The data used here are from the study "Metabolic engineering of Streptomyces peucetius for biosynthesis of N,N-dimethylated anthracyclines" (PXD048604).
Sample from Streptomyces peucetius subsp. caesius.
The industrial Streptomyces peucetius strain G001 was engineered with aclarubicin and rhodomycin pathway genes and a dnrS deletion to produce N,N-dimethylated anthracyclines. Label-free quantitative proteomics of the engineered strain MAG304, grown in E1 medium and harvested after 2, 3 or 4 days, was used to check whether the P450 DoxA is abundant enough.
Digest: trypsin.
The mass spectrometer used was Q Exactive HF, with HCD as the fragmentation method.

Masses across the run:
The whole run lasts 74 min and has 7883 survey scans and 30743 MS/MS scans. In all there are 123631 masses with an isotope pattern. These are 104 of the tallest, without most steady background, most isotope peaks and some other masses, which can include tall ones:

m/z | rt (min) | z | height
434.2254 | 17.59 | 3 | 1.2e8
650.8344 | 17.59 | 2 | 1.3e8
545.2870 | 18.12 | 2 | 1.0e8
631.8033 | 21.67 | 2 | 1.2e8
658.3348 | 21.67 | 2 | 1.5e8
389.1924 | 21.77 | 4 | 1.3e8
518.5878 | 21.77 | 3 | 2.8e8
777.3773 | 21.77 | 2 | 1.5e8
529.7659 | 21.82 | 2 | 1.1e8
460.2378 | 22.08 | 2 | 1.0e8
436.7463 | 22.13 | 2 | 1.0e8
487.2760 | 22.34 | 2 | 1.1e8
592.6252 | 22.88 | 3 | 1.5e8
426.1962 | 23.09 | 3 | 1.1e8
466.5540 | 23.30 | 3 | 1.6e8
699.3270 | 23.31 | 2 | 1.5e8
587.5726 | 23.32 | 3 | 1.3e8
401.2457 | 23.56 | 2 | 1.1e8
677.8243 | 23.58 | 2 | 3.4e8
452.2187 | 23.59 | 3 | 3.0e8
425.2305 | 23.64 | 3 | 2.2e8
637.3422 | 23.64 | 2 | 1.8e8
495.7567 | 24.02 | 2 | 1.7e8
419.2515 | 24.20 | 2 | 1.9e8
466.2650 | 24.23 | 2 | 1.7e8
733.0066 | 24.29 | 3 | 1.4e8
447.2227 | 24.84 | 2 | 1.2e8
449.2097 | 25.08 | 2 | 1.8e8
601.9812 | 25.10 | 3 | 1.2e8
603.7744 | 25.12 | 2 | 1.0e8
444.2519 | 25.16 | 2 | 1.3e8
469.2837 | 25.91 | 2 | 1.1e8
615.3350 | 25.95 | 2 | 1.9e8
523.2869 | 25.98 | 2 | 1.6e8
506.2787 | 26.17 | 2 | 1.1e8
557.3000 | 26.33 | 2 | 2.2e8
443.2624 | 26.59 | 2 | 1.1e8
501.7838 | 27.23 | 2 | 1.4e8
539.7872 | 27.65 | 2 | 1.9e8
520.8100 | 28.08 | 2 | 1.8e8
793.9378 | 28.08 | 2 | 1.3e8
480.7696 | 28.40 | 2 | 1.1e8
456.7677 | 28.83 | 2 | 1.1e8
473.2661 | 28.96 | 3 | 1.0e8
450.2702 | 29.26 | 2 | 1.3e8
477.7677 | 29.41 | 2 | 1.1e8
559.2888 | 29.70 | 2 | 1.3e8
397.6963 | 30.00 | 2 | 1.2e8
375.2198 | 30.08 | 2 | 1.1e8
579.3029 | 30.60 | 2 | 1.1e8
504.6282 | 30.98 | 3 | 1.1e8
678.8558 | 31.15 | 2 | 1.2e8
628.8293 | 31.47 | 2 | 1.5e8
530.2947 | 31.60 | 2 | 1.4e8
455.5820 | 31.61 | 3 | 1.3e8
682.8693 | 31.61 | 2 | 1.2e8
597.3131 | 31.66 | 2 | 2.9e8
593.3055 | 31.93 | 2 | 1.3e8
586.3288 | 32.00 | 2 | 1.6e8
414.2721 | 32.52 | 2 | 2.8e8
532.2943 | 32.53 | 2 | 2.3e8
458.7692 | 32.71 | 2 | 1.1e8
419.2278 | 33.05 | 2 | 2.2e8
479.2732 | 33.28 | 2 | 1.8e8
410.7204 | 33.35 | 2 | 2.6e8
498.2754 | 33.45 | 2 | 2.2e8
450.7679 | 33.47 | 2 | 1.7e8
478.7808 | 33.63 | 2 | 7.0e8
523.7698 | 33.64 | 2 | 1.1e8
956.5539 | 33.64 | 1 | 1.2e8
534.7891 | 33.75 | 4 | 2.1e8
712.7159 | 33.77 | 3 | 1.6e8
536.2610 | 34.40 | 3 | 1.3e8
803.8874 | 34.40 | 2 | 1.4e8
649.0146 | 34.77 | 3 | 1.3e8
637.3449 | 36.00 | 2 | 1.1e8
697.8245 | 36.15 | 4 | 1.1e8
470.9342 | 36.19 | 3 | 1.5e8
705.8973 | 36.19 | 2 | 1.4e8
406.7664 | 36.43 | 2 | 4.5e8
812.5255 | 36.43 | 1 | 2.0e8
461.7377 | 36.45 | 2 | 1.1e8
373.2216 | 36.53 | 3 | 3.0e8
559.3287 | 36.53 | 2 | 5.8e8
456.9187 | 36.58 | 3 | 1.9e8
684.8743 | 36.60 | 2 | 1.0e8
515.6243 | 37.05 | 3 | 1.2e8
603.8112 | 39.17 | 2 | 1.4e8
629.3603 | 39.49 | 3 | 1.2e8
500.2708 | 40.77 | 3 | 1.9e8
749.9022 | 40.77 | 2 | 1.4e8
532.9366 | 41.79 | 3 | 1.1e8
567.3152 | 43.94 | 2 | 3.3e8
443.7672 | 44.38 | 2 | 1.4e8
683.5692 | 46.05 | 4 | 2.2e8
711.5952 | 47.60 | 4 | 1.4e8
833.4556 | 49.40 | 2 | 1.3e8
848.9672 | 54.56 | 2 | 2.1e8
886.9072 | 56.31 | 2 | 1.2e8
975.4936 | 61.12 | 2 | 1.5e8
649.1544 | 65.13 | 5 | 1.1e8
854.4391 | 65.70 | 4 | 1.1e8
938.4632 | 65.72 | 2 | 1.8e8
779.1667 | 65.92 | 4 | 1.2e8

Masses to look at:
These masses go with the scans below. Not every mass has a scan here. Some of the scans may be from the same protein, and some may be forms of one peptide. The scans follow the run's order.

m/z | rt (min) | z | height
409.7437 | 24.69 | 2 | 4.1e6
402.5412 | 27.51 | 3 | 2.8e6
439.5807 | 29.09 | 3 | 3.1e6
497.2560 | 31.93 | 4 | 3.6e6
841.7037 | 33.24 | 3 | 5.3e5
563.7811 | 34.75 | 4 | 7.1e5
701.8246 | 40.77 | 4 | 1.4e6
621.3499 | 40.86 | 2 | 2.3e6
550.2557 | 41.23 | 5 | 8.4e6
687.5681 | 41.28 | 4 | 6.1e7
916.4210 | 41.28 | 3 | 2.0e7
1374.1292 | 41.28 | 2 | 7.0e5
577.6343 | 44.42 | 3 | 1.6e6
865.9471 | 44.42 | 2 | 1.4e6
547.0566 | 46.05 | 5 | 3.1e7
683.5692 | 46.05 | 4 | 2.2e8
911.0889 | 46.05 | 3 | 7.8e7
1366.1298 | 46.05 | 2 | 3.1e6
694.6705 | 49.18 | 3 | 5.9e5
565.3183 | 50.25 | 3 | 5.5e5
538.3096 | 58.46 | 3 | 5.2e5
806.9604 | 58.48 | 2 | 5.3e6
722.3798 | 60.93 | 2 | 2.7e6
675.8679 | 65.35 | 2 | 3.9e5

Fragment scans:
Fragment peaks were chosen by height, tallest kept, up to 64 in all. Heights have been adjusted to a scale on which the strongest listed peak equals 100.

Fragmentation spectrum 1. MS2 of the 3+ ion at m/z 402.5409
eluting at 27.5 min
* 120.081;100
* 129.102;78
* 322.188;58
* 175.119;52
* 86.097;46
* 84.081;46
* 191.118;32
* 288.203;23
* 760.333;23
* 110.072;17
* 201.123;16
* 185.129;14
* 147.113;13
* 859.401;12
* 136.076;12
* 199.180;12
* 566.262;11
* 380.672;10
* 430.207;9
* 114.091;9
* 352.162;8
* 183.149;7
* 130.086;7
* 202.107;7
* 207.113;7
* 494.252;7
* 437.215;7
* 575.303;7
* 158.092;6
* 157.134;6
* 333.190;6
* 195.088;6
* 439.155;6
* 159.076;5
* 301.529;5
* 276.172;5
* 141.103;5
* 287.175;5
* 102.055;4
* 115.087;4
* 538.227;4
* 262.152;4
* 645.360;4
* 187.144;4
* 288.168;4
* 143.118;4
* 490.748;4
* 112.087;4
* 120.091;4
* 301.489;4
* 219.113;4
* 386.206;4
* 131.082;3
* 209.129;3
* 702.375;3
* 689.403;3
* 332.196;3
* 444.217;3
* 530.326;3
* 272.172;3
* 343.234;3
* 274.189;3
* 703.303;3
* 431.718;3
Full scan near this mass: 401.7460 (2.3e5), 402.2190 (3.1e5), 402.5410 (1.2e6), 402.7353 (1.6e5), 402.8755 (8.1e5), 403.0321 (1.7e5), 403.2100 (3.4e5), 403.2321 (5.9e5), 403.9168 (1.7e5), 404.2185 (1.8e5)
Putative peptide: AFKVGHEDFR
P(correct): 99%
Ions assigned:
* 120.081;100 immonium F
* 129.102;78 ?
* 322.188;58 y2+
* 175.119;52 y1+
* 86.097;46 ?
* 84.081;46 immonium K-NH3
* 191.118;32 a2+
* 288.203;23 ?
* 760.333;23 y6+
* 110.072;17 immonium H
* 201.123;16 ?
* 185.129;14 ?
* 147.113;13 ?
* 859.401;12 y7+
* 136.076;12 ?
* 199.180;12 ?
* 566.262;11 y4+
* 380.672;10 y6++
* 430.207;9 y7++
* 114.091;9 ?
* 352.162;8 y5++
* 183.149;7 ?
* 130.086;7 ?
* 202.107;7 ?
* 207.113;7 ?
* 494.252;7 y8++
* 437.215;7 y3+
* 575.303;7 ?
* 158.092;6 y1-NH3+
* 157.134;6 ?
* 333.190;6 ?
* 195.088;6 internal GH
* 439.155;6 internal GHED
* 159.076;5 ?
* 301.529;5 ?
* 276.172;5 internal FK
* 141.103;5 ?
* 287.175;5 ?
* 102.055;4 immonium E
* 115.087;4 ?
* 538.227;4 ?
* 262.152;4 ?
* 645.360;4 ?
* 187.144;4 ?
* 288.168;4 ?
* 143.118;4 ?
* 490.748;4 ?
* 112.087;4 immonium R-NH3
* 120.091;4 ?
* 301.489;4 ?
* 219.113;4 b2+
* 386.206;4 ?
* 131.082;3 ?
* 209.129;3 ?
* 702.375;3 ?
* 689.403;3 ?
* 332.196;3 ?
* 444.217;3 ?
* 530.326;3 ?
* 272.172;3 ?
* 343.234;3 ?
* 274.189;3 ?
* 703.303;3 ?
* 431.718;3 ?

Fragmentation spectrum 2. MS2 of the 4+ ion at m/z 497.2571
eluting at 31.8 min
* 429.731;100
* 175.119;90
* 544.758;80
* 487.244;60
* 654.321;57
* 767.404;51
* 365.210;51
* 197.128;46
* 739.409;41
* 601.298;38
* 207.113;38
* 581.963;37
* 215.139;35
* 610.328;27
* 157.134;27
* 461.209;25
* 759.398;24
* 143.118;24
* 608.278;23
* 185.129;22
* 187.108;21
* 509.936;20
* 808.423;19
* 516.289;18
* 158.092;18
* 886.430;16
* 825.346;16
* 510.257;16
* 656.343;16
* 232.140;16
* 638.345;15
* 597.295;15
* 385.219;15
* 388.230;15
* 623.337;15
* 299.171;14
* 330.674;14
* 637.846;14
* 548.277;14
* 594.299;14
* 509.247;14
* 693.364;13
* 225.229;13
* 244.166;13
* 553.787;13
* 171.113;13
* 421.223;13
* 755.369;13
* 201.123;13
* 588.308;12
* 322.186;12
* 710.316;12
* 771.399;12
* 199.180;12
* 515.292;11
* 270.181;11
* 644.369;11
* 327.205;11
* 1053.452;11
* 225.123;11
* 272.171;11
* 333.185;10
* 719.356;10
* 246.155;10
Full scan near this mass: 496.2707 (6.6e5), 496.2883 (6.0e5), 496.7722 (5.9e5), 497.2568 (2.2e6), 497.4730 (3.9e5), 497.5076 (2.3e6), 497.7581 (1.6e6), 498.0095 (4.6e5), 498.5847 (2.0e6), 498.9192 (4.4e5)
Putative peptide: ELTDRGLLDDEGRQAAAR
P(correct): 99%
Ions assigned:
* 429.731;100 y8++
* 175.119;90 y1+
* 544.758;80 y10++
* 487.244;60 y9++
* 654.321;57 b6-H2O+
* 767.404;51 b7-H2O+
* 365.210;51 y7++
* 197.128;46 ?
* 739.409;41 ?
* 601.298;38 y11++
* 207.113;38 ?
* 581.963;37 y16+++
* 215.139;35 a2+
* 610.328;27 ?
* 157.134;27 ?
* 461.209;25 ?
* 759.398;24 ?
* 143.118;24 internal GL-CO
* 608.278;23 ?
* 185.129;22 ?
* 187.108;21 ?
* 509.936;20 y14+++
* 808.423;19 ?
* 516.289;18 y5+
* 158.092;18 y1-NH3+
* 886.430;16 ?
* 825.346;16 ?
* 510.257;16 ?
* 656.343;16 ?
* 232.140;16 ?
* 638.345;15 ?
* 597.295;15 b5-H2O+
* 385.219;15 ?
* 388.230;15 y4+
* 623.337;15 ?
* 299.171;14 ?
* 330.674;14 ?
* 637.846;14 ?
* 548.277;14 y15+++
* 594.299;14 ?
* 509.247;14 ?
* 693.364;13 ?
* 225.229;13 ?
* 244.166;13 ?
* 553.787;13 ?
* 171.113;13 internal GL
* 421.223;13 ?
* 755.369;13 ?
* 201.123;13 ?
* 588.308;12 ?
* 322.186;12 ?
* 710.316;12 ?
* 771.399;12 ?
* 199.180;12 ?
* 515.292;11 ?
* 270.181;11 ?
* 644.369;11 ?
* 327.205;11 ?
* 1053.452;11 ?
* 225.123;11 b2-H2O+
* 272.171;11 ?
* 333.185;10 ?
* 719.356;10 ?
* 246.155;10 y2+

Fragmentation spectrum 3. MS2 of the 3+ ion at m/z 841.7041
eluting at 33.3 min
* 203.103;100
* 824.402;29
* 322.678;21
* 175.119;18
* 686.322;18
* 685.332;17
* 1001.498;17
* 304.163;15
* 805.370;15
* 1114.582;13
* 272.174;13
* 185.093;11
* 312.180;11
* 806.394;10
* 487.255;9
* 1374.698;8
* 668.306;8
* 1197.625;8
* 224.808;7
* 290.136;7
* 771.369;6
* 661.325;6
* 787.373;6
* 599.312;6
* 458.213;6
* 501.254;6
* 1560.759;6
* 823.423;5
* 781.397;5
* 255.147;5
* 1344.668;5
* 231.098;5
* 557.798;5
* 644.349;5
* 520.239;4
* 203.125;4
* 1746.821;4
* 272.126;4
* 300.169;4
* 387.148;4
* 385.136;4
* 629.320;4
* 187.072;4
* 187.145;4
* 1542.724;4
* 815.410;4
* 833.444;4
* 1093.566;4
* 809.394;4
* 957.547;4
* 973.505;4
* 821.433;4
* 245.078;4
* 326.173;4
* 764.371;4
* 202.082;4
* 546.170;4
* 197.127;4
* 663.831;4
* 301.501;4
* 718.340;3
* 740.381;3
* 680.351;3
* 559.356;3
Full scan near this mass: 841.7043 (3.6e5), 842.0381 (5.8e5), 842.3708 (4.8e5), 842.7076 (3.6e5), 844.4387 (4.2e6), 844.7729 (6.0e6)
Putative peptide: IWSHHGSPVLTETDGEEDENSPS
P(correct): 99%
Ions assigned:
* 203.103;100 y2+
* 824.402;29 ?
* 322.678;21 ?
* 175.119;18 ?
* 686.322;18 ?
* 685.332;17 ?
* 1001.498;17 b9+
* 304.163;15 ?
* 805.370;15 b7+
* 1114.582;13 b10+
* 272.174;13 a2+
* 185.093;11 y2-H2O+
* 312.180;11 ?
* 806.394;10 ?
* 487.255;9 ?
* 1374.698;8 ?
* 668.306;8 ?
* 1197.625;8 b11-H2O+
* 224.808;7 ?
* 290.136;7 y3+
* 771.369;6 ?
* 661.325;6 b5+
* 787.373;6 b7-H2O+
* 599.312;6 b11-H2O++
* 458.213;6 ?
* 501.254;6 b9++
* 1560.759;6 b14+
* 823.423;5 ?
* 781.397;5 ?
* 255.147;5 ?
* 1344.668;5 b12+
* 231.098;5 internal TE
* 557.798;5 b10++
* 644.349;5 ?
* 520.239;4 ?
* 203.125;4 ?
* 1746.821;4 b16+
* 272.126;4 y3-H2O+
* 300.169;4 b2+
* 387.148;4 y4-NH3+
* 385.136;4 ?
* 629.320;4 ?
* 187.072;4 internal GE
* 187.145;4 ?
* 1542.724;4 b14-H2O+
* 815.410;4 ?
* 833.444;4 ?
* 1093.566;4 ?
* 809.394;4 b15++
* 957.547;4 ?
* 973.505;4 a9+
* 821.433;4 ?
* 245.078;4 internal ED
* 326.173;4 ?
* 764.371;4 ?
* 202.082;4 internal NS
* 546.170;4 ?
* 197.127;4 internal PV
* 663.831;4 b12-H2O++
* 301.501;4 ?
* 718.340;3 b6+
* 740.381;3 ?
* 680.351;3 ?
* 559.356;3 ?

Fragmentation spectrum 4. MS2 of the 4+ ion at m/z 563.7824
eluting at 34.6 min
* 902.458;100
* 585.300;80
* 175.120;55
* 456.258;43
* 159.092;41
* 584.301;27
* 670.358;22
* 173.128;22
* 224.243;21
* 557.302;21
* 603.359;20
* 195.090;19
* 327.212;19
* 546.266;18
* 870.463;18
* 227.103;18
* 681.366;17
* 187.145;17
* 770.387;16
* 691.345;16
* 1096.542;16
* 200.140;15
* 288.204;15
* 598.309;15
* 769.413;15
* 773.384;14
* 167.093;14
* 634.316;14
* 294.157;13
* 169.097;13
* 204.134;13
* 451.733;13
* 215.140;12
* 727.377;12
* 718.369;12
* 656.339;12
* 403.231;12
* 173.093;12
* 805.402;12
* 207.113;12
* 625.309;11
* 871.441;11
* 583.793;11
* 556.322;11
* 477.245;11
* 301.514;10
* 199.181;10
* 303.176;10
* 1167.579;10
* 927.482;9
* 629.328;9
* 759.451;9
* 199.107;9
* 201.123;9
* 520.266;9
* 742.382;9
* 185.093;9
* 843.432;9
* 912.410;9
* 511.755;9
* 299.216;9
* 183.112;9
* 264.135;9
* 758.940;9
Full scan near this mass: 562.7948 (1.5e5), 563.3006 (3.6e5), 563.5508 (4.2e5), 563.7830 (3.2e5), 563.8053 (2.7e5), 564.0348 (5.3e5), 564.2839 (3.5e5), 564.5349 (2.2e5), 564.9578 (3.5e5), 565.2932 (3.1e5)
Putative peptide: RAVEEAGGTWVGHPSDTVIDR
P(correct): 99%
Ions assigned:
* 902.458;100 y8+
* 585.300;80 b5+
* 175.120;55 y1+
* 456.258;43 b4+
* 159.092;41 immonium W
* 584.301;27 ?
* 670.358;22 ?
* 173.128;22 internal TV-CO
* 224.243;21 ?
* 557.302;21 a5+
* 603.359;20 ?
* 195.090;19 internal GH
* 327.212;19 b3+
* 546.266;18 ?
* 870.463;18 ?
* 227.103;18 ?
* 681.366;17 ?
* 187.145;17 ?
* 770.387;16 b8+
* 691.345;16 y12++
* 1096.542;16 y10+
* 200.140;15 ?
* 288.204;15 ?
* 598.309;15 y11++
* 769.413;15 ?
* 773.384;14 ?
* 167.093;14 internal GH-CO
* 634.316;14 ?
* 294.157;13 internal VGH
* 169.097;13 ?
* 204.134;13 ?
* 451.733;13 y8++
* 215.140;12 ?
* 727.377;12 ?
* 718.369;12 y6+
* 656.339;12 b6+
* 403.231;12 y3+
* 173.093;12 ?
* 805.402;12 y7+
* 207.113;12 ?
* 625.309;11 ?
* 871.441;11 ?
* 583.793;11 ?
* 556.322;11 ?
* 477.245;11 ?
* 301.514;10 ?
* 199.181;10 ?
* 303.176;10 ?
* 1167.579;10 ?
* 927.482;9 ?
* 629.328;9 ?
* 759.451;9 ?
* 199.107;9 ?
* 201.123;9 internal TV
* 520.266;9 y9++
* 742.382;9 a8+
* 185.093;9 internal PS
* 843.432;9 ?
* 912.410;9 ?
* 511.755;9 y9-NH3++
* 299.216;9 a3+
* 183.112;9 internal TV-H2O
* 264.135;9 ?
* 758.940;9 ?

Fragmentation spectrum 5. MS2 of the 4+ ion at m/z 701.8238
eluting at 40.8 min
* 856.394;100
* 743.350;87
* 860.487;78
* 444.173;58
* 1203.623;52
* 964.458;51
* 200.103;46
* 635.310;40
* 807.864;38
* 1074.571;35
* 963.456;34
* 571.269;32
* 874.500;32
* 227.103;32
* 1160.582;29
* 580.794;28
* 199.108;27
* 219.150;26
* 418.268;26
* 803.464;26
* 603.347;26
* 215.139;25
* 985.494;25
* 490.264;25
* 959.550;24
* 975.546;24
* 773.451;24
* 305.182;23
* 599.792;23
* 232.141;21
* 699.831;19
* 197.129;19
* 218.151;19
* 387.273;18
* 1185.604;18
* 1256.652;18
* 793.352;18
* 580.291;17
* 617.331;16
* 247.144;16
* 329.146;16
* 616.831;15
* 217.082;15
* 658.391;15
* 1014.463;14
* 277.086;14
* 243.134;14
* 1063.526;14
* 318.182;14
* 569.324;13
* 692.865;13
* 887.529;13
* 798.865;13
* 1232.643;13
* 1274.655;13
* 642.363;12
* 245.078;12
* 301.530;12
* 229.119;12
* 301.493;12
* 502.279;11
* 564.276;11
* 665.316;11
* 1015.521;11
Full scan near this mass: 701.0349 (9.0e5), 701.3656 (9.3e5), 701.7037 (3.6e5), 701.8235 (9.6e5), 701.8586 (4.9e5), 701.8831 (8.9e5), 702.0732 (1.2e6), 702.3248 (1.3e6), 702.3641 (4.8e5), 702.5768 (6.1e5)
Putative peptide: FVALM[Oxidation]EAGEEPESEAAMAAAEEH[Carbamidomethyl]RR
P(correct): 20%
Competing matches: FVALM[Oxidation]EAGEEPESEAAM[Carbamidomethyl]AAAEEHRR - 10%; FVALM[Oxidation]EAGEEPESEAAMAAAE[Carbamidomethyl]EHRR - 5%; FVALM[Oxidation]EAGEEPESEAAMAAAEE[Carbamidomethyl]HRR - 5%
Ions assigned under the best match:
* 856.394;100 y15++
* 743.350;87 y13++
* 860.487;78 ?
* 444.173;58 ?
* 1203.623;52 ?
* 964.458;51 ?
* 200.103;46 ?
* 635.310;40 y11++
* 807.864;38 y14++
* 1074.571;35 ?
* 963.456;34 ?
* 571.269;32 y15+++
* 874.500;32 ?
* 227.103;32 ?
* 1160.582;29 ?
* 580.794;28 ?
* 199.108;27 ?
* 219.150;26 a2+
* 418.268;26 ?
* 803.464;26 ?
* 603.347;26 ?
* 215.139;25 ?
* 985.494;25 ?
* 490.264;25 ?
* 959.550;24 ?
* 975.546;24 ?
* 773.451;24 ?
* 305.182;23 ?
* 599.792;23 y10++
* 232.141;21 ?
* 699.831;19 y12++
* 197.129;19 ?
* 218.151;19 ?
* 387.273;18 ?
* 1185.604;18 ?
* 1256.652;18 ?
* 793.352;18 ?
* 580.291;17 ?
* 617.331;16 ?
* 247.144;16 b2+
* 329.146;16 ?
* 616.831;15 ?
* 217.082;15 ?
* 658.391;15 ?
* 1014.463;14 ?
* 277.086;14 ?
* 243.134;14 ?
* 1063.526;14 ?
* 318.182;14 b3+
* 569.324;13 ?
* 692.865;13 ?
* 887.529;13 ?
* 798.865;13 y14-H2O++
* 1232.643;13 ?
* 1274.655;13 ?
* 642.363;12 ?
* 245.078;12 ?
* 301.530;12 ?
* 229.119;12 ?
* 301.493;12 ?
* 502.279;11 ?
* 564.276;11 y9++
* 665.316;11 ?
* 1015.521;11 ?

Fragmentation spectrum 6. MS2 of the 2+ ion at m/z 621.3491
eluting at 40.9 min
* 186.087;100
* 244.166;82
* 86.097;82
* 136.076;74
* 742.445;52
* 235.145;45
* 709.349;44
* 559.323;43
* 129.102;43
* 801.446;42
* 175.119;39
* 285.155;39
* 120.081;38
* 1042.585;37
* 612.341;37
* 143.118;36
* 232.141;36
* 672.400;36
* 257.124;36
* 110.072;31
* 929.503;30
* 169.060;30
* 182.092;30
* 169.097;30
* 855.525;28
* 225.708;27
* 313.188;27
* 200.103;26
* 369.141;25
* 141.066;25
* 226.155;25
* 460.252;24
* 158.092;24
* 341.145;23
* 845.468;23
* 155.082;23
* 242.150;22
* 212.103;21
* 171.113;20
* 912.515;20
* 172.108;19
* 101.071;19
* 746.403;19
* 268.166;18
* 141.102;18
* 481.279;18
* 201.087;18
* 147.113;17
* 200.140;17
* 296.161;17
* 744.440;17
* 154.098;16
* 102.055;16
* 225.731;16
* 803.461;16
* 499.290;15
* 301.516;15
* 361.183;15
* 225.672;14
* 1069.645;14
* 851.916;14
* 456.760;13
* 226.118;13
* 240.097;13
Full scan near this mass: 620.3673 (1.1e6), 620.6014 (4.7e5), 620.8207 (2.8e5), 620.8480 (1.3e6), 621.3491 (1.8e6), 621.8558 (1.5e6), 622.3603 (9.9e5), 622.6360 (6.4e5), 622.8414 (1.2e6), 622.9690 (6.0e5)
Putative peptide: QALQELVVEGR
P(correct): 99%
Protein: GntR family transcriptional regulator (OGH68_24475, A0ABY6IEH1)
Ions assigned:
* 186.087;100 ?
* 244.166;82 ?
* 86.097;82 immonium L/I
* 136.076;74 ?
* 742.445;52 ?
* 235.145;45 ?
* 709.349;44 ?
* 559.323;43 y5+
* 129.102;43 ?
* 801.446;42 y7+
* 175.119;39 y1+
* 285.155;39 ?
* 120.081;38 ?
* 1042.585;37 y9+
* 612.341;37 prec-H2O++
* 143.118;36 ?
* 232.141;36 y2+
* 672.400;36 y6+
* 257.124;36 ?
* 110.072;31 ?
* 929.503;30 y8+
* 169.060;30 ?
* 182.092;30 b2-H2O+
* 169.097;30 ?
* 855.525;28 ?
* 225.708;27 ?
* 313.188;27 b3+
* 200.103;26 b2+
* 369.141;25 ?
* 141.066;25 ?
* 226.155;25 ?
* 460.252;24 y4+
* 158.092;24 y1-NH3+
* 341.145;23 ?
* 845.468;23 ?
* 155.082;23 ?
* 242.150;22 ?
* 212.103;21 ?
* 171.113;20 ?
* 912.515;20 ?
* 172.108;19 a2+
* 101.071;19 a1+
* 746.403;19 ?
* 268.166;18 ?
* 141.102;18 ?
* 481.279;18 ?
* 201.087;18 ?
* 147.113;17 ?
* 200.140;17 ?
* 296.161;17 b3-NH3+
* 744.440;17 ?
* 154.098;16 ?
* 102.055;16 immonium E
* 225.731;16 ?
* 803.461;16 ?
* 499.290;15 ?
* 301.516;15 ?
* 361.183;15 y3+
* 225.672;14 ?
* 1069.645;14 ?
* 851.916;14 ?
* 456.760;13 ?
* 226.118;13 ?
* 240.097;13 ?

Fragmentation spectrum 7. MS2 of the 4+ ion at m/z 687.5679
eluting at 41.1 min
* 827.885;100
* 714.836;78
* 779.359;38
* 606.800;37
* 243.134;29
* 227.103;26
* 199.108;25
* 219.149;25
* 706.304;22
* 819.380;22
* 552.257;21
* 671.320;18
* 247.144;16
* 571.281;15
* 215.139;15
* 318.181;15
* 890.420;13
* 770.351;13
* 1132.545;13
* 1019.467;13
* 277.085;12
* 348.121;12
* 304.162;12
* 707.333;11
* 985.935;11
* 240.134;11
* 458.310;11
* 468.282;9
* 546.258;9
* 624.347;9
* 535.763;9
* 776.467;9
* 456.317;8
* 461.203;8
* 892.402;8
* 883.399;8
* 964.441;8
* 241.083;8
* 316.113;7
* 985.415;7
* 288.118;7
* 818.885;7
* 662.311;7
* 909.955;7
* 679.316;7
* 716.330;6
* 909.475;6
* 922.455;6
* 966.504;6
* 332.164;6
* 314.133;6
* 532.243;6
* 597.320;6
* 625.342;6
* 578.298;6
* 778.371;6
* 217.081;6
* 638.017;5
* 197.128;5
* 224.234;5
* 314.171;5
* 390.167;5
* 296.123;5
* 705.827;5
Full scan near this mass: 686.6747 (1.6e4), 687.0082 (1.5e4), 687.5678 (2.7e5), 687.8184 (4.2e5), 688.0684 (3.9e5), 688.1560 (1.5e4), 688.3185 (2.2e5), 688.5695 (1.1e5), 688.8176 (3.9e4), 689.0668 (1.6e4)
Putative peptide: FVALM[Oxidation]EAGEEPESEAAMAAAEEHRR
P(correct): 99%
Ions assigned:
* 827.885;100 y15++
* 714.836;78 y13++
* 779.359;38 y14++
* 606.800;37 y11++
* 243.134;29 ?
* 227.103;26 internal EP
* 199.108;25 internal EP-CO
* 219.149;25 a2+
* 706.304;22 ?
* 819.380;22 y15-NH3++
* 552.257;21 y15+++
* 671.320;18 y12++
* 247.144;16 b2+
* 571.281;15 y10++
* 215.139;15 ?
* 318.181;15 b3+
* 890.420;13 ?
* 770.351;13 y14-H2O++
* 1132.545;13 ?
* 1019.467;13 ?
* 277.085;12 internal M[Oxidation]E
* 348.121;12 internal M[Oxidation]EA
* 304.162;12 ?
* 707.333;11 b6+
* 985.935;11 ?
* 240.134;11 ?
* 458.310;11 ?
* 468.282;9 y3+
* 546.258;9 ?
* 624.347;9 ?
* 535.763;9 y9++
* 776.467;9 ?
* 456.317;8 ?
* 461.203;8 internal ALM[Oxidation]E
* 892.402;8 y16++
* 883.399;8 y16-H2O++
* 964.441;8 b9+
* 241.083;8 ?
* 316.113;7 internal GEE
* 985.415;7 ?
* 288.118;7 internal SEA
* 818.885;7 y15-H2O++
* 662.311;7 y12-H2O++
* 909.955;7 ?
* 679.316;7 ?
* 716.330;6 ?
* 909.475;6 ?
* 922.455;6 y8-NH3+
* 966.504;6 ?
* 332.164;6 internal ALM[Oxidation]
* 314.133;6 internal PES
* 532.243;6 ?
* 597.320;6 y4+
* 625.342;6 ?
* 578.298;6 b5+
* 778.371;6 b7+
* 217.081;6 internal ES
* 638.017;5 ?
* 197.128;5 ?
* 224.234;5 ?
* 314.171;5 ?
* 390.167;5 internal LM[Oxidation]E
* 296.123;5 internal PES-H2O
* 705.827;5 y13-H2O++

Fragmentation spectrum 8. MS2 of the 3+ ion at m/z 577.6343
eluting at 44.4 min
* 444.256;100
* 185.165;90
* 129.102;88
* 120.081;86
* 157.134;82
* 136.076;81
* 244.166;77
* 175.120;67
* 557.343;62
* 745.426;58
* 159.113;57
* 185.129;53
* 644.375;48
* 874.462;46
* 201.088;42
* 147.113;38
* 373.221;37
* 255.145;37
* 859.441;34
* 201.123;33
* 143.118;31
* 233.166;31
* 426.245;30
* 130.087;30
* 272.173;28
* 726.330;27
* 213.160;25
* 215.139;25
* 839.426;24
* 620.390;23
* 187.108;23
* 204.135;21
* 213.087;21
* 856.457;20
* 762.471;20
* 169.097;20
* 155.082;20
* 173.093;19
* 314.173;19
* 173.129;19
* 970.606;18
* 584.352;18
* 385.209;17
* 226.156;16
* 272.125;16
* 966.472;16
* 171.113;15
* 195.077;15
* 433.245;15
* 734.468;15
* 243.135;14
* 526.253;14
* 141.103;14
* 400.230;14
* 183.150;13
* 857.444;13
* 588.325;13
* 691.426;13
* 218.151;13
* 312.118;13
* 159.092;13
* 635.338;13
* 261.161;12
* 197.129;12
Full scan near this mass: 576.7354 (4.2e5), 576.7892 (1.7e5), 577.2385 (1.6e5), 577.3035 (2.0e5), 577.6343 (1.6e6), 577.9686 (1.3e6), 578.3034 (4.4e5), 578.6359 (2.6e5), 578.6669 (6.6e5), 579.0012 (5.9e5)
Putative peptide: LAEAEETIETSLATPR
P(correct): 99%
Protein: GntR family transcriptional regulator (OGH68_24475, A0ABY6IEH1)
Ions assigned:
* 444.256;100 y4+
* 185.165;90 ?
* 129.102;88 ?
* 120.081;86 ?
* 157.134;82 a2+
* 136.076;81 ?
* 244.166;77 ?
* 175.120;67 y1+
* 557.343;62 y5+
* 745.426;58 y7+
* 159.113;57 ?
* 185.129;53 b2+
* 644.375;48 y6+
* 874.462;46 y8+
* 201.088;42 ?
* 147.113;38 ?
* 373.221;37 y3+
* 255.145;37 y2-NH3+
* 859.441;34 ?
* 201.123;33 ?
* 143.118;31 ?
* 233.166;31 ?
* 426.245;30 y4-H2O+
* 130.087;30 ?
* 272.173;28 y2+
* 726.330;27 b7-H2O+
* 213.160;25 ?
* 215.139;25 ?
* 839.426;24 b8-H2O+
* 620.390;23 ?
* 187.108;23 ?
* 204.135;21 ?
* 213.087;21 ?
* 856.457;20 y8-H2O+
* 762.471;20 ?
* 169.097;20 ?
* 155.082;20 ?
* 173.093;19 ?
* 314.173;19 b3+
* 173.129;19 ?
* 970.606;18 ?
* 584.352;18 ?
* 385.209;17 b4+
* 226.156;16 ?
* 272.125;16 internal AEA
* 966.472;16 ?
* 171.113;15 ?
* 195.077;15 ?
* 433.245;15 ?
* 734.468;15 ?
* 243.135;14 ?
* 526.253;14 ?
* 141.103;14 ?
* 400.230;14 ?
* 183.150;13 ?
* 857.444;13 y8-NH3+
* 588.325;13 ?
* 691.426;13 ?
* 218.151;13 ?
* 312.118;13 ?
* 159.092;13 ?
* 635.338;13 ?
* 261.161;12 ?
* 197.129;12 ?

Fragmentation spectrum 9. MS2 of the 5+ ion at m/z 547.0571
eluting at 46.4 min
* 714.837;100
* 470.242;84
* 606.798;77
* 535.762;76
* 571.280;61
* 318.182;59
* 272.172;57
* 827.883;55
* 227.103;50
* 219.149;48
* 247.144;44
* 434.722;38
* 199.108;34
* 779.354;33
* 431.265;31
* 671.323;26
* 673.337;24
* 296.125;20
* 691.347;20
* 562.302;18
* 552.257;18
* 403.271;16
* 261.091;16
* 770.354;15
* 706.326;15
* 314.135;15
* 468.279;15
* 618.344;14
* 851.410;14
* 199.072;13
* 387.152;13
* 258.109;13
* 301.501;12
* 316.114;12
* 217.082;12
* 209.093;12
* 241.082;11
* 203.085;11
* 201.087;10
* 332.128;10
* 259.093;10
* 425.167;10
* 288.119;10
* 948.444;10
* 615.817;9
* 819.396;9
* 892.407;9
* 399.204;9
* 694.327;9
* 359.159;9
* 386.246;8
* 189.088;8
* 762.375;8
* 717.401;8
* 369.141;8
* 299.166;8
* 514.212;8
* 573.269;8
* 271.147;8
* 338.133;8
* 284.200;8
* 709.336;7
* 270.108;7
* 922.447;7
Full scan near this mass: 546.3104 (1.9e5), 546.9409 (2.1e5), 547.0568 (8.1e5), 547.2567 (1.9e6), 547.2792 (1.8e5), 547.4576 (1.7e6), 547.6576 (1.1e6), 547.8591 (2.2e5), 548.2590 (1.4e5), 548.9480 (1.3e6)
Relative to scan 7, the neutral mass is about 15.99 Da lighter. The peaks in common include scan 7's y10++, y11++, y12++, y13++, y14++, y15++, y15+++ and y16++. Moved by the same mass: that scan's b5+ to 562.30, b6+ to 691.35, b7+ to 762.38, b9+ to 948.44.
Putative peptide: FVALMEAGEEPESEAAMAAAEEHRR
P(correct): 99%
Ions assigned:
* 714.837;100 y13++
* 470.242;84 y8++
* 606.798;77 y11++
* 535.762;76 y9++
* 571.280;61 y10++
* 318.182;59 b3+
* 272.172;57 ?
* 827.883;55 y15++
* 227.103;50 internal EP
* 219.149;48 a2+
* 247.144;44 b2+
* 434.722;38 y7++
* 199.108;34 internal EP-CO
* 779.354;33 y14++
* 431.265;31 b4+
* 671.323;26 y12++
* 673.337;24 b6-H2O+
* 296.125;20 internal PES-H2O
* 691.347;20 b6+
* 562.302;18 b5+
* 552.257;18 y15+++
* 403.271;16 a4+
* 261.091;16 internal ME
* 770.354;15 y14-H2O++
* 706.326;15 y13-NH3++
* 314.135;15 internal PES
* 468.279;15 y3+
* 618.344;14 ?
* 851.410;14 y7-NH3+
* 199.072;13 internal ES-H2O
* 387.152;13 internal EAGE
* 258.109;13 internal EAG
* 301.501;12 ?
* 316.114;12 internal GEE
* 217.082;12 internal ES
* 209.093;12 internal EP-H2O
* 241.082;11 internal EE-H2O
* 203.085;11 internal AM
* 201.087;10 internal EA
* 332.128;10 internal MEA
* 259.093;10 internal EE
* 425.167;10 ?
* 288.119;10 internal SEA
* 948.444;10 b9+
* 615.817;9 ?
* 819.396;9 b8+
* 892.407;9 y16++
* 399.204;9 y6++
* 694.327;9 ?
* 359.159;9 internal SEAA
* 386.246;8 ?
* 189.088;8 internal ES-CO
* 762.375;8 b7+
* 717.401;8 ?
* 369.141;8 ?
* 299.166;8 y4++
* 514.212;8 internal PESEA
* 573.269;8 ?
* 271.147;8 ?
* 338.133;8 ?
* 284.200;8 ?
* 709.336;7 y5-NH3+
* 270.108;7 internal SEA-H2O
* 922.447;7 y8-NH3+

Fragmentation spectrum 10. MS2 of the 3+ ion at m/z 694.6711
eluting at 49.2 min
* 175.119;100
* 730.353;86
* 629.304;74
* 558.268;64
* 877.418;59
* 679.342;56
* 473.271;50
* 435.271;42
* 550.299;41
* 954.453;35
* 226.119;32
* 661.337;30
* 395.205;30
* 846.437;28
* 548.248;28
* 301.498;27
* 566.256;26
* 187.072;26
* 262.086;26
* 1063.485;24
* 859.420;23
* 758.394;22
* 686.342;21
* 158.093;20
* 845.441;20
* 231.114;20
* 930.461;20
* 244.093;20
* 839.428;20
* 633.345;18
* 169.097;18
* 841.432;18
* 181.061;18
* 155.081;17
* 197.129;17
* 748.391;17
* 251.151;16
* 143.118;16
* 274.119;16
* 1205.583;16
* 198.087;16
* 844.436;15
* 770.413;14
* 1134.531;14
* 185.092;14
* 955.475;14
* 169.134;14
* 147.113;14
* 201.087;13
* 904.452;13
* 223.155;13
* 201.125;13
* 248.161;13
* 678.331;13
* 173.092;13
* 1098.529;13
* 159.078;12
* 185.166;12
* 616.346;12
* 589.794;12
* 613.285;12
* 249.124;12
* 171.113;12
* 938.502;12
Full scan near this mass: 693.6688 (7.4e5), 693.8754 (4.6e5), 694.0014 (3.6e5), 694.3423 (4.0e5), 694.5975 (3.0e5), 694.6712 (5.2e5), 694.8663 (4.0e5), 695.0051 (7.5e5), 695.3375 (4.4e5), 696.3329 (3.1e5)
Putative peptide: EAEVHLPTAAGEFTAYGYR
P(correct): 99%
Ions assigned:
* 175.119;100 y1+
* 730.353;86 y6+
* 629.304;74 y5+
* 558.268;64 y4+
* 877.418;59 y7+
* 679.342;56 b6+
* 473.271;50 ?
* 435.271;42 ?
* 550.299;41 ?
* 954.453;35 b18++
* 226.119;32 ?
* 661.337;30 b6-H2O+
* 395.205;30 y3+
* 846.437;28 ?
* 548.248;28 b5-H2O+
* 301.498;27 ?
* 566.256;26 b5+
* 187.072;26 internal GE
* 262.086;26 ?
* 1063.485;24 y9+
* 859.420;23 ?
* 758.394;22 ?
* 686.342;21 ?
* 158.093;20 y1-NH3+
* 845.441;20 ?
* 231.114;20 internal FT-H2O
* 930.461;20 b9-H2O+
* 244.093;20 ?
* 839.428;20 ?
* 633.345;18 ?
* 169.097;18 ?
* 841.432;18 ?
* 181.061;18 ?
* 155.081;17 ?
* 197.129;17 ?
* 748.391;17 ?
* 251.151;16 internal HL
* 143.118;16 ?
* 274.119;16 ?
* 1205.583;16 b12+
* 198.087;16 ?
* 844.436;15 ?
* 770.413;14 ?
* 1134.531;14 y10+
* 185.092;14 ?
* 955.475;14 ?
* 169.134;14 ?
* 147.113;14 ?
* 201.087;13 b2+
* 904.452;13 ?
* 223.155;13 internal HL-CO
* 201.125;13 ?
* 248.161;13 ?
* 678.331;13 ?
* 173.092;13 a2+
* 1098.529;13 ?
* 159.078;12 internal GE-CO
* 185.166;12 ?
* 616.346;12 ?
* 589.794;12 ?
* 613.285;12 ?
* 249.124;12 internal FT
* 171.113;12 ?
* 938.502;12 ?

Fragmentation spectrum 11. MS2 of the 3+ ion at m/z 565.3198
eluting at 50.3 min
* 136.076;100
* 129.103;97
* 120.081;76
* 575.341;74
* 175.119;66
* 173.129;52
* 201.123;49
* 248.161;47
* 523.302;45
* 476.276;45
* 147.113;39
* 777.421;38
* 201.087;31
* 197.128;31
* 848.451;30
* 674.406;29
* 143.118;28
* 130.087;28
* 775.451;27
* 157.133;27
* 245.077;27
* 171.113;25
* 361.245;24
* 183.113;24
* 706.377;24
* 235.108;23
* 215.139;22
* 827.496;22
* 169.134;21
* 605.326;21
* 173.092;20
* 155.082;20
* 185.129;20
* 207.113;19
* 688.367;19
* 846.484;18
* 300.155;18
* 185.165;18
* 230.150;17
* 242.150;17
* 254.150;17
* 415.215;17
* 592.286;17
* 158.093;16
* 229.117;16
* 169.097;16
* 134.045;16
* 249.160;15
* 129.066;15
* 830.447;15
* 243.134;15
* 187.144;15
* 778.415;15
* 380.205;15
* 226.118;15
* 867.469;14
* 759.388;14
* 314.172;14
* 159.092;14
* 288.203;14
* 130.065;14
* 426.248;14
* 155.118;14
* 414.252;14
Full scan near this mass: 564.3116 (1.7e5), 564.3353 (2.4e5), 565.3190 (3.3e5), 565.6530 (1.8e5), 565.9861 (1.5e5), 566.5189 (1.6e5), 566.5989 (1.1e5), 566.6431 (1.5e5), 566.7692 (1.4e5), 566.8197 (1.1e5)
Putative peptide: KALYETAAATVVDITK
P(correct): 99%
Ions assigned:
* 136.076;100 immonium Y
* 129.103;97 y1-H2O+
* 120.081;76 ?
* 575.341;74 y5+
* 175.119;66 ?
* 173.129;52 ?
* 201.123;49 ?
* 248.161;47 y2+
* 523.302;45 ?
* 476.276;45 y4+
* 147.113;39 y1+
* 777.421;38 b7+
* 201.087;31 ?
* 197.128;31 ?
* 848.451;30 b8+
* 674.406;29 y6+
* 143.118;28 ?
* 130.087;28 y1-NH3+
* 775.451;27 y7+
* 157.133;27 ?
* 245.077;27 ?
* 171.113;25 ?
* 361.245;24 y3+
* 183.113;24 b2-NH3+
* 706.377;24 b6+
* 235.108;23 ?
* 215.139;22 ?
* 827.496;22 ?
* 169.134;21 ?
* 605.326;21 b5+
* 173.092;20 ?
* 155.082;20 ?
* 185.129;20 ?
* 207.113;19 ?
* 688.367;19 b6-H2O+
* 846.484;18 y8+
* 300.155;18 ?
* 185.165;18 ?
* 230.150;17 y2-H2O+
* 242.150;17 ?
* 254.150;17 ?
* 415.215;17 internal TVVD
* 592.286;17 ?
* 158.093;16 ?
* 229.117;16 ?
* 169.097;16 ?
* 134.045;16 ?
* 249.160;15 ?
* 129.066;15 ?
* 830.447;15 b8-H2O+
* 243.134;15 ?
* 187.144;15 ?
* 778.415;15 ?
* 380.205;15 b7-H2O++
* 226.118;15 ?
* 867.469;14 ?
* 759.388;14 ?
* 314.172;14 internal VVD
* 159.092;14 ?
* 288.203;14 ?
* 130.065;14 ?
* 426.248;14 ?
* 155.118;14 ?
* 414.252;14 ?

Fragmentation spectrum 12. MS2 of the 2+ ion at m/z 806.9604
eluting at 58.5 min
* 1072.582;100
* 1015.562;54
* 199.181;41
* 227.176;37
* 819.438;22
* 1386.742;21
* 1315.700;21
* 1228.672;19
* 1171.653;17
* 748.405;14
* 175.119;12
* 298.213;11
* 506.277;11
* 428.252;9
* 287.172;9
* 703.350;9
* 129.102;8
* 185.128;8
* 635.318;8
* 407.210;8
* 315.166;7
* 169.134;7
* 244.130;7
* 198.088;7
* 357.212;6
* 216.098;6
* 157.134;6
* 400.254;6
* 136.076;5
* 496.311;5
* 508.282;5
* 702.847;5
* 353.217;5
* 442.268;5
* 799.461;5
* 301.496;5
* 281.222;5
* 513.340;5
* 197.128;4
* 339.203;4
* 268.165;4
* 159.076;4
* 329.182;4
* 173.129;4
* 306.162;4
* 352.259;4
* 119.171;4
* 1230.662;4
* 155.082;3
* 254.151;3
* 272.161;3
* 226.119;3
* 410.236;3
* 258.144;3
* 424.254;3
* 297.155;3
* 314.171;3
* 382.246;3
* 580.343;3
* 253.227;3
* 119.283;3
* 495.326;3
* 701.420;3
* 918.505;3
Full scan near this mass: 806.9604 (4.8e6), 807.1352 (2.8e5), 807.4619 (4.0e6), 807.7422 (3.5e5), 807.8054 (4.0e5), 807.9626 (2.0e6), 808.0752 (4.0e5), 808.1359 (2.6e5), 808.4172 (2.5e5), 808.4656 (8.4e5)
Putative peptide: LLASGVGPVALEVTMR
P(correct): 99%
Ions assigned:
* 1072.582;100 y10+
* 1015.562;54 y9+
* 199.181;41 a2+
* 227.176;37 b2+
* 819.438;22 y7+
* 1386.742;21 y14+
* 1315.700;21 y13+
* 1228.672;19 y12+
* 1171.653;17 y11+
* 748.405;14 y6+
* 175.119;12 y1+
* 298.213;11 b3+
* 506.277;11 y4+
* 428.252;9 ?
* 287.172;9 ?
* 703.350;9 ?
* 129.102;8 ?
* 185.128;8 internal LA
* 635.318;8 y5+
* 407.210;8 y3+
* 315.166;7 internal ASGV
* 169.134;7 internal PV-CO
* 244.130;7 internal SGV
* 198.088;7 internal ASG-H2O
* 357.212;6 ?
* 216.098;6 internal ASG
* 157.134;6 internal LA-CO
* 400.254;6 ?
* 136.076;5 ?
* 496.311;5 ?
* 508.282;5 y9++
* 702.847;5 ?
* 353.217;5 internal VGPV
* 442.268;5 b5+
* 799.461;5 ?
* 301.496;5 ?
* 281.222;5 ?
* 513.340;5 ?
* 197.128;4 internal PV
* 339.203;4 ?
* 268.165;4 internal PVA
* 159.076;4 internal AS
* 329.182;4 internal LASG
* 173.129;4 ?
* 306.162;4 y2+
* 352.259;4 ?
* 119.171;4 ?
* 1230.662;4 ?
* 155.082;3 internal GP
* 254.151;3 internal VGP
* 272.161;3 internal LAS
* 226.119;3 internal SGV-H2O
* 410.236;3 ?
* 258.144;3 ?
* 424.254;3 b5-H2O+
* 297.155;3 ?
* 314.171;3 internal ALE
* 382.246;3 ?
* 580.343;3 b7-H2O+
* 253.227;3 ?
* 119.283;3 ?
* 495.326;3 ?
* 701.420;3 ?
* 918.505;3 y8+

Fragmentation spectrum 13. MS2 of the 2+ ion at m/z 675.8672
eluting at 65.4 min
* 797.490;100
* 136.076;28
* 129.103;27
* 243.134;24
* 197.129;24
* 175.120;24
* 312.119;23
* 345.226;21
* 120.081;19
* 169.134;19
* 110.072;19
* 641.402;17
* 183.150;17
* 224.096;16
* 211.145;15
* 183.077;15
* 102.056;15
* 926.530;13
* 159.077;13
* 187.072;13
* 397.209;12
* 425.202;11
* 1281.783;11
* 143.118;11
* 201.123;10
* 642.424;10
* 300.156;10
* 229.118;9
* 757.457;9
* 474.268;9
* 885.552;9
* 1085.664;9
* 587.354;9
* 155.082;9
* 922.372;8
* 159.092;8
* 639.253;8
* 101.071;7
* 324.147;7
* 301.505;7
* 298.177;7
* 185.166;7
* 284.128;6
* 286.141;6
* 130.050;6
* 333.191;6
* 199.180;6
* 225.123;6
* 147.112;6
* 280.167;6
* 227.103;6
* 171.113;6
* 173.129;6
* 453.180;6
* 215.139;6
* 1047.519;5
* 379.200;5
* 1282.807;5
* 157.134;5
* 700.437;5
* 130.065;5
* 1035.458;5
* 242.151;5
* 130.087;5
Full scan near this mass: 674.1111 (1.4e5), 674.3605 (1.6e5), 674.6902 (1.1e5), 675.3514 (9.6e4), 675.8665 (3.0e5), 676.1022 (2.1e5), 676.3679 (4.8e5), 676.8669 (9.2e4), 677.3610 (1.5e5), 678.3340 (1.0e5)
Putative peptide: [Gln->pyro-Glu]-QAELEPLLEGIR
P(correct): 99%
Ions assigned:
* 797.490;100 y7+
* 136.076;28 ?
* 129.103;27 ?
* 243.134;24 ?
* 197.129;24 ?
* 175.120;24 y1+
* 312.119;23 b3+
* 345.226;21 y3+
* 120.081;19 ?
* 169.134;19 ?
* 110.072;19 ?
* 641.402;17 ?
* 183.150;17 ?
* 224.096;16 ?
* 211.145;15 ?
* 183.077;15 b2+
* 102.056;15 immonium E
* 926.530;13 y8+
* 159.077;13 ?
* 187.072;13 ?
* 397.209;12 a4+
* 425.202;11 b4+
* 1281.783;11 ?
* 143.118;11 ?
* 201.123;10 ?
* 642.424;10 ?
* 300.156;10 internal LEG
* 229.118;9 ?
* 757.457;9 ?
* 474.268;9 y4+
* 885.552;9 ?
* 1085.664;9 ?
* 587.354;9 y5+
* 155.082;9 a2+
* 922.372;8 ?
* 159.092;8 ?
* 639.253;8 ?
* 101.071;7 immonium Q
* 324.147;7 ?
* 301.505;7 ?
* 298.177;7 ?
* 185.166;7 ?
* 284.128;6 a3+
* 286.141;6 ?
* 130.050;6 ?
* 333.191;6 ?
* 199.180;6 ?
* 225.123;6 ?
* 147.112;6 ?
* 280.167;6 ?
* 227.103;6 ?
* 171.113;6 ?
* 173.129;6 ?
* 453.180;6 ?
* 215.139;6 ?
* 1047.519;5 ?
* 379.200;5 ?
* 1282.807;5 ?
* 157.134;5 ?
* 700.437;5 y6+
* 130.065;5 ?
* 1035.458;5 ?
* 242.151;5 ?
* 130.087;5 ?

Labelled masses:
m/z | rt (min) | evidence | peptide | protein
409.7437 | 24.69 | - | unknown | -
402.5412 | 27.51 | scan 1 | AFKVGHEDFR | -
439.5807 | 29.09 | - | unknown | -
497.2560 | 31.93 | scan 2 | ELTDRGLLDDEGRQAAAR | -
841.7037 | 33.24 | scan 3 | IWSHHGSPVLTETDGEEDENSPS | -
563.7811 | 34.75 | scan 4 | RAVEEAGGTWVGHPSDTVIDR | -
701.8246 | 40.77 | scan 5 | FVALM[Oxidation]EAGEEPESEAAMAAAEEH[Carbamidomethyl]RR (only a guess) | -
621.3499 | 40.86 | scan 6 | QALQELVVEGR | GntR family transcriptional regulator (A0ABY6IEH1)
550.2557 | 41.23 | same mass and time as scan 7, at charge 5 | FVALM[Oxidation]EAGEEPESEAAMAAAEEHRR | -
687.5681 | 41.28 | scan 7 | FVALM[Oxidation]EAGEEPESEAAMAAAEEHRR | -
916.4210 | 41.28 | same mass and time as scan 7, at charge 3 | FVALM[Oxidation]EAGEEPESEAAMAAAEEHRR | -
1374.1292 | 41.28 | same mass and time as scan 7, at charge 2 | FVALM[Oxidation]EAGEEPESEAAMAAAEEHRR | -
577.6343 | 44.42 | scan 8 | LAEAEETIETSLATPR | GntR family transcriptional regulator (A0ABY6IEH1)
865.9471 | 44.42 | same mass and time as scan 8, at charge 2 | LAEAEETIETSLATPR | GntR family transcriptional regulator (A0ABY6IEH1)
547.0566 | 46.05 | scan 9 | FVALMEAGEEPESEAAMAAAEEHRR | -
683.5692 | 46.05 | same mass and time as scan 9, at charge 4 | FVALMEAGEEPESEAAMAAAEEHRR | -
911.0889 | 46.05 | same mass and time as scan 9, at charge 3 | FVALMEAGEEPESEAAMAAAEEHRR | -
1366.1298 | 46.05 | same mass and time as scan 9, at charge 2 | FVALMEAGEEPESEAAMAAAEEHRR | -
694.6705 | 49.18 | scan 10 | EAEVHLPTAAGEFTAYGYR | -
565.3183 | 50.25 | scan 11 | KALYETAAATVVDITK | -
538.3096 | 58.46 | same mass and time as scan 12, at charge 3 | LLASGVGPVALEVTMR | -
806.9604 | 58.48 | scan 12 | LLASGVGPVALEVTMR | -
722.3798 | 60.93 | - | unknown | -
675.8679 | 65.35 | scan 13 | [Gln->pyro-Glu]-QAELEPLLEGIR | -

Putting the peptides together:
- Scans 6 and 8: 2 peptides of GntR family transcriptional regulator (OGH68_24475, A0ABY6IEH1). These scans cover residues 63-73 and 188-203 of its 254 residues.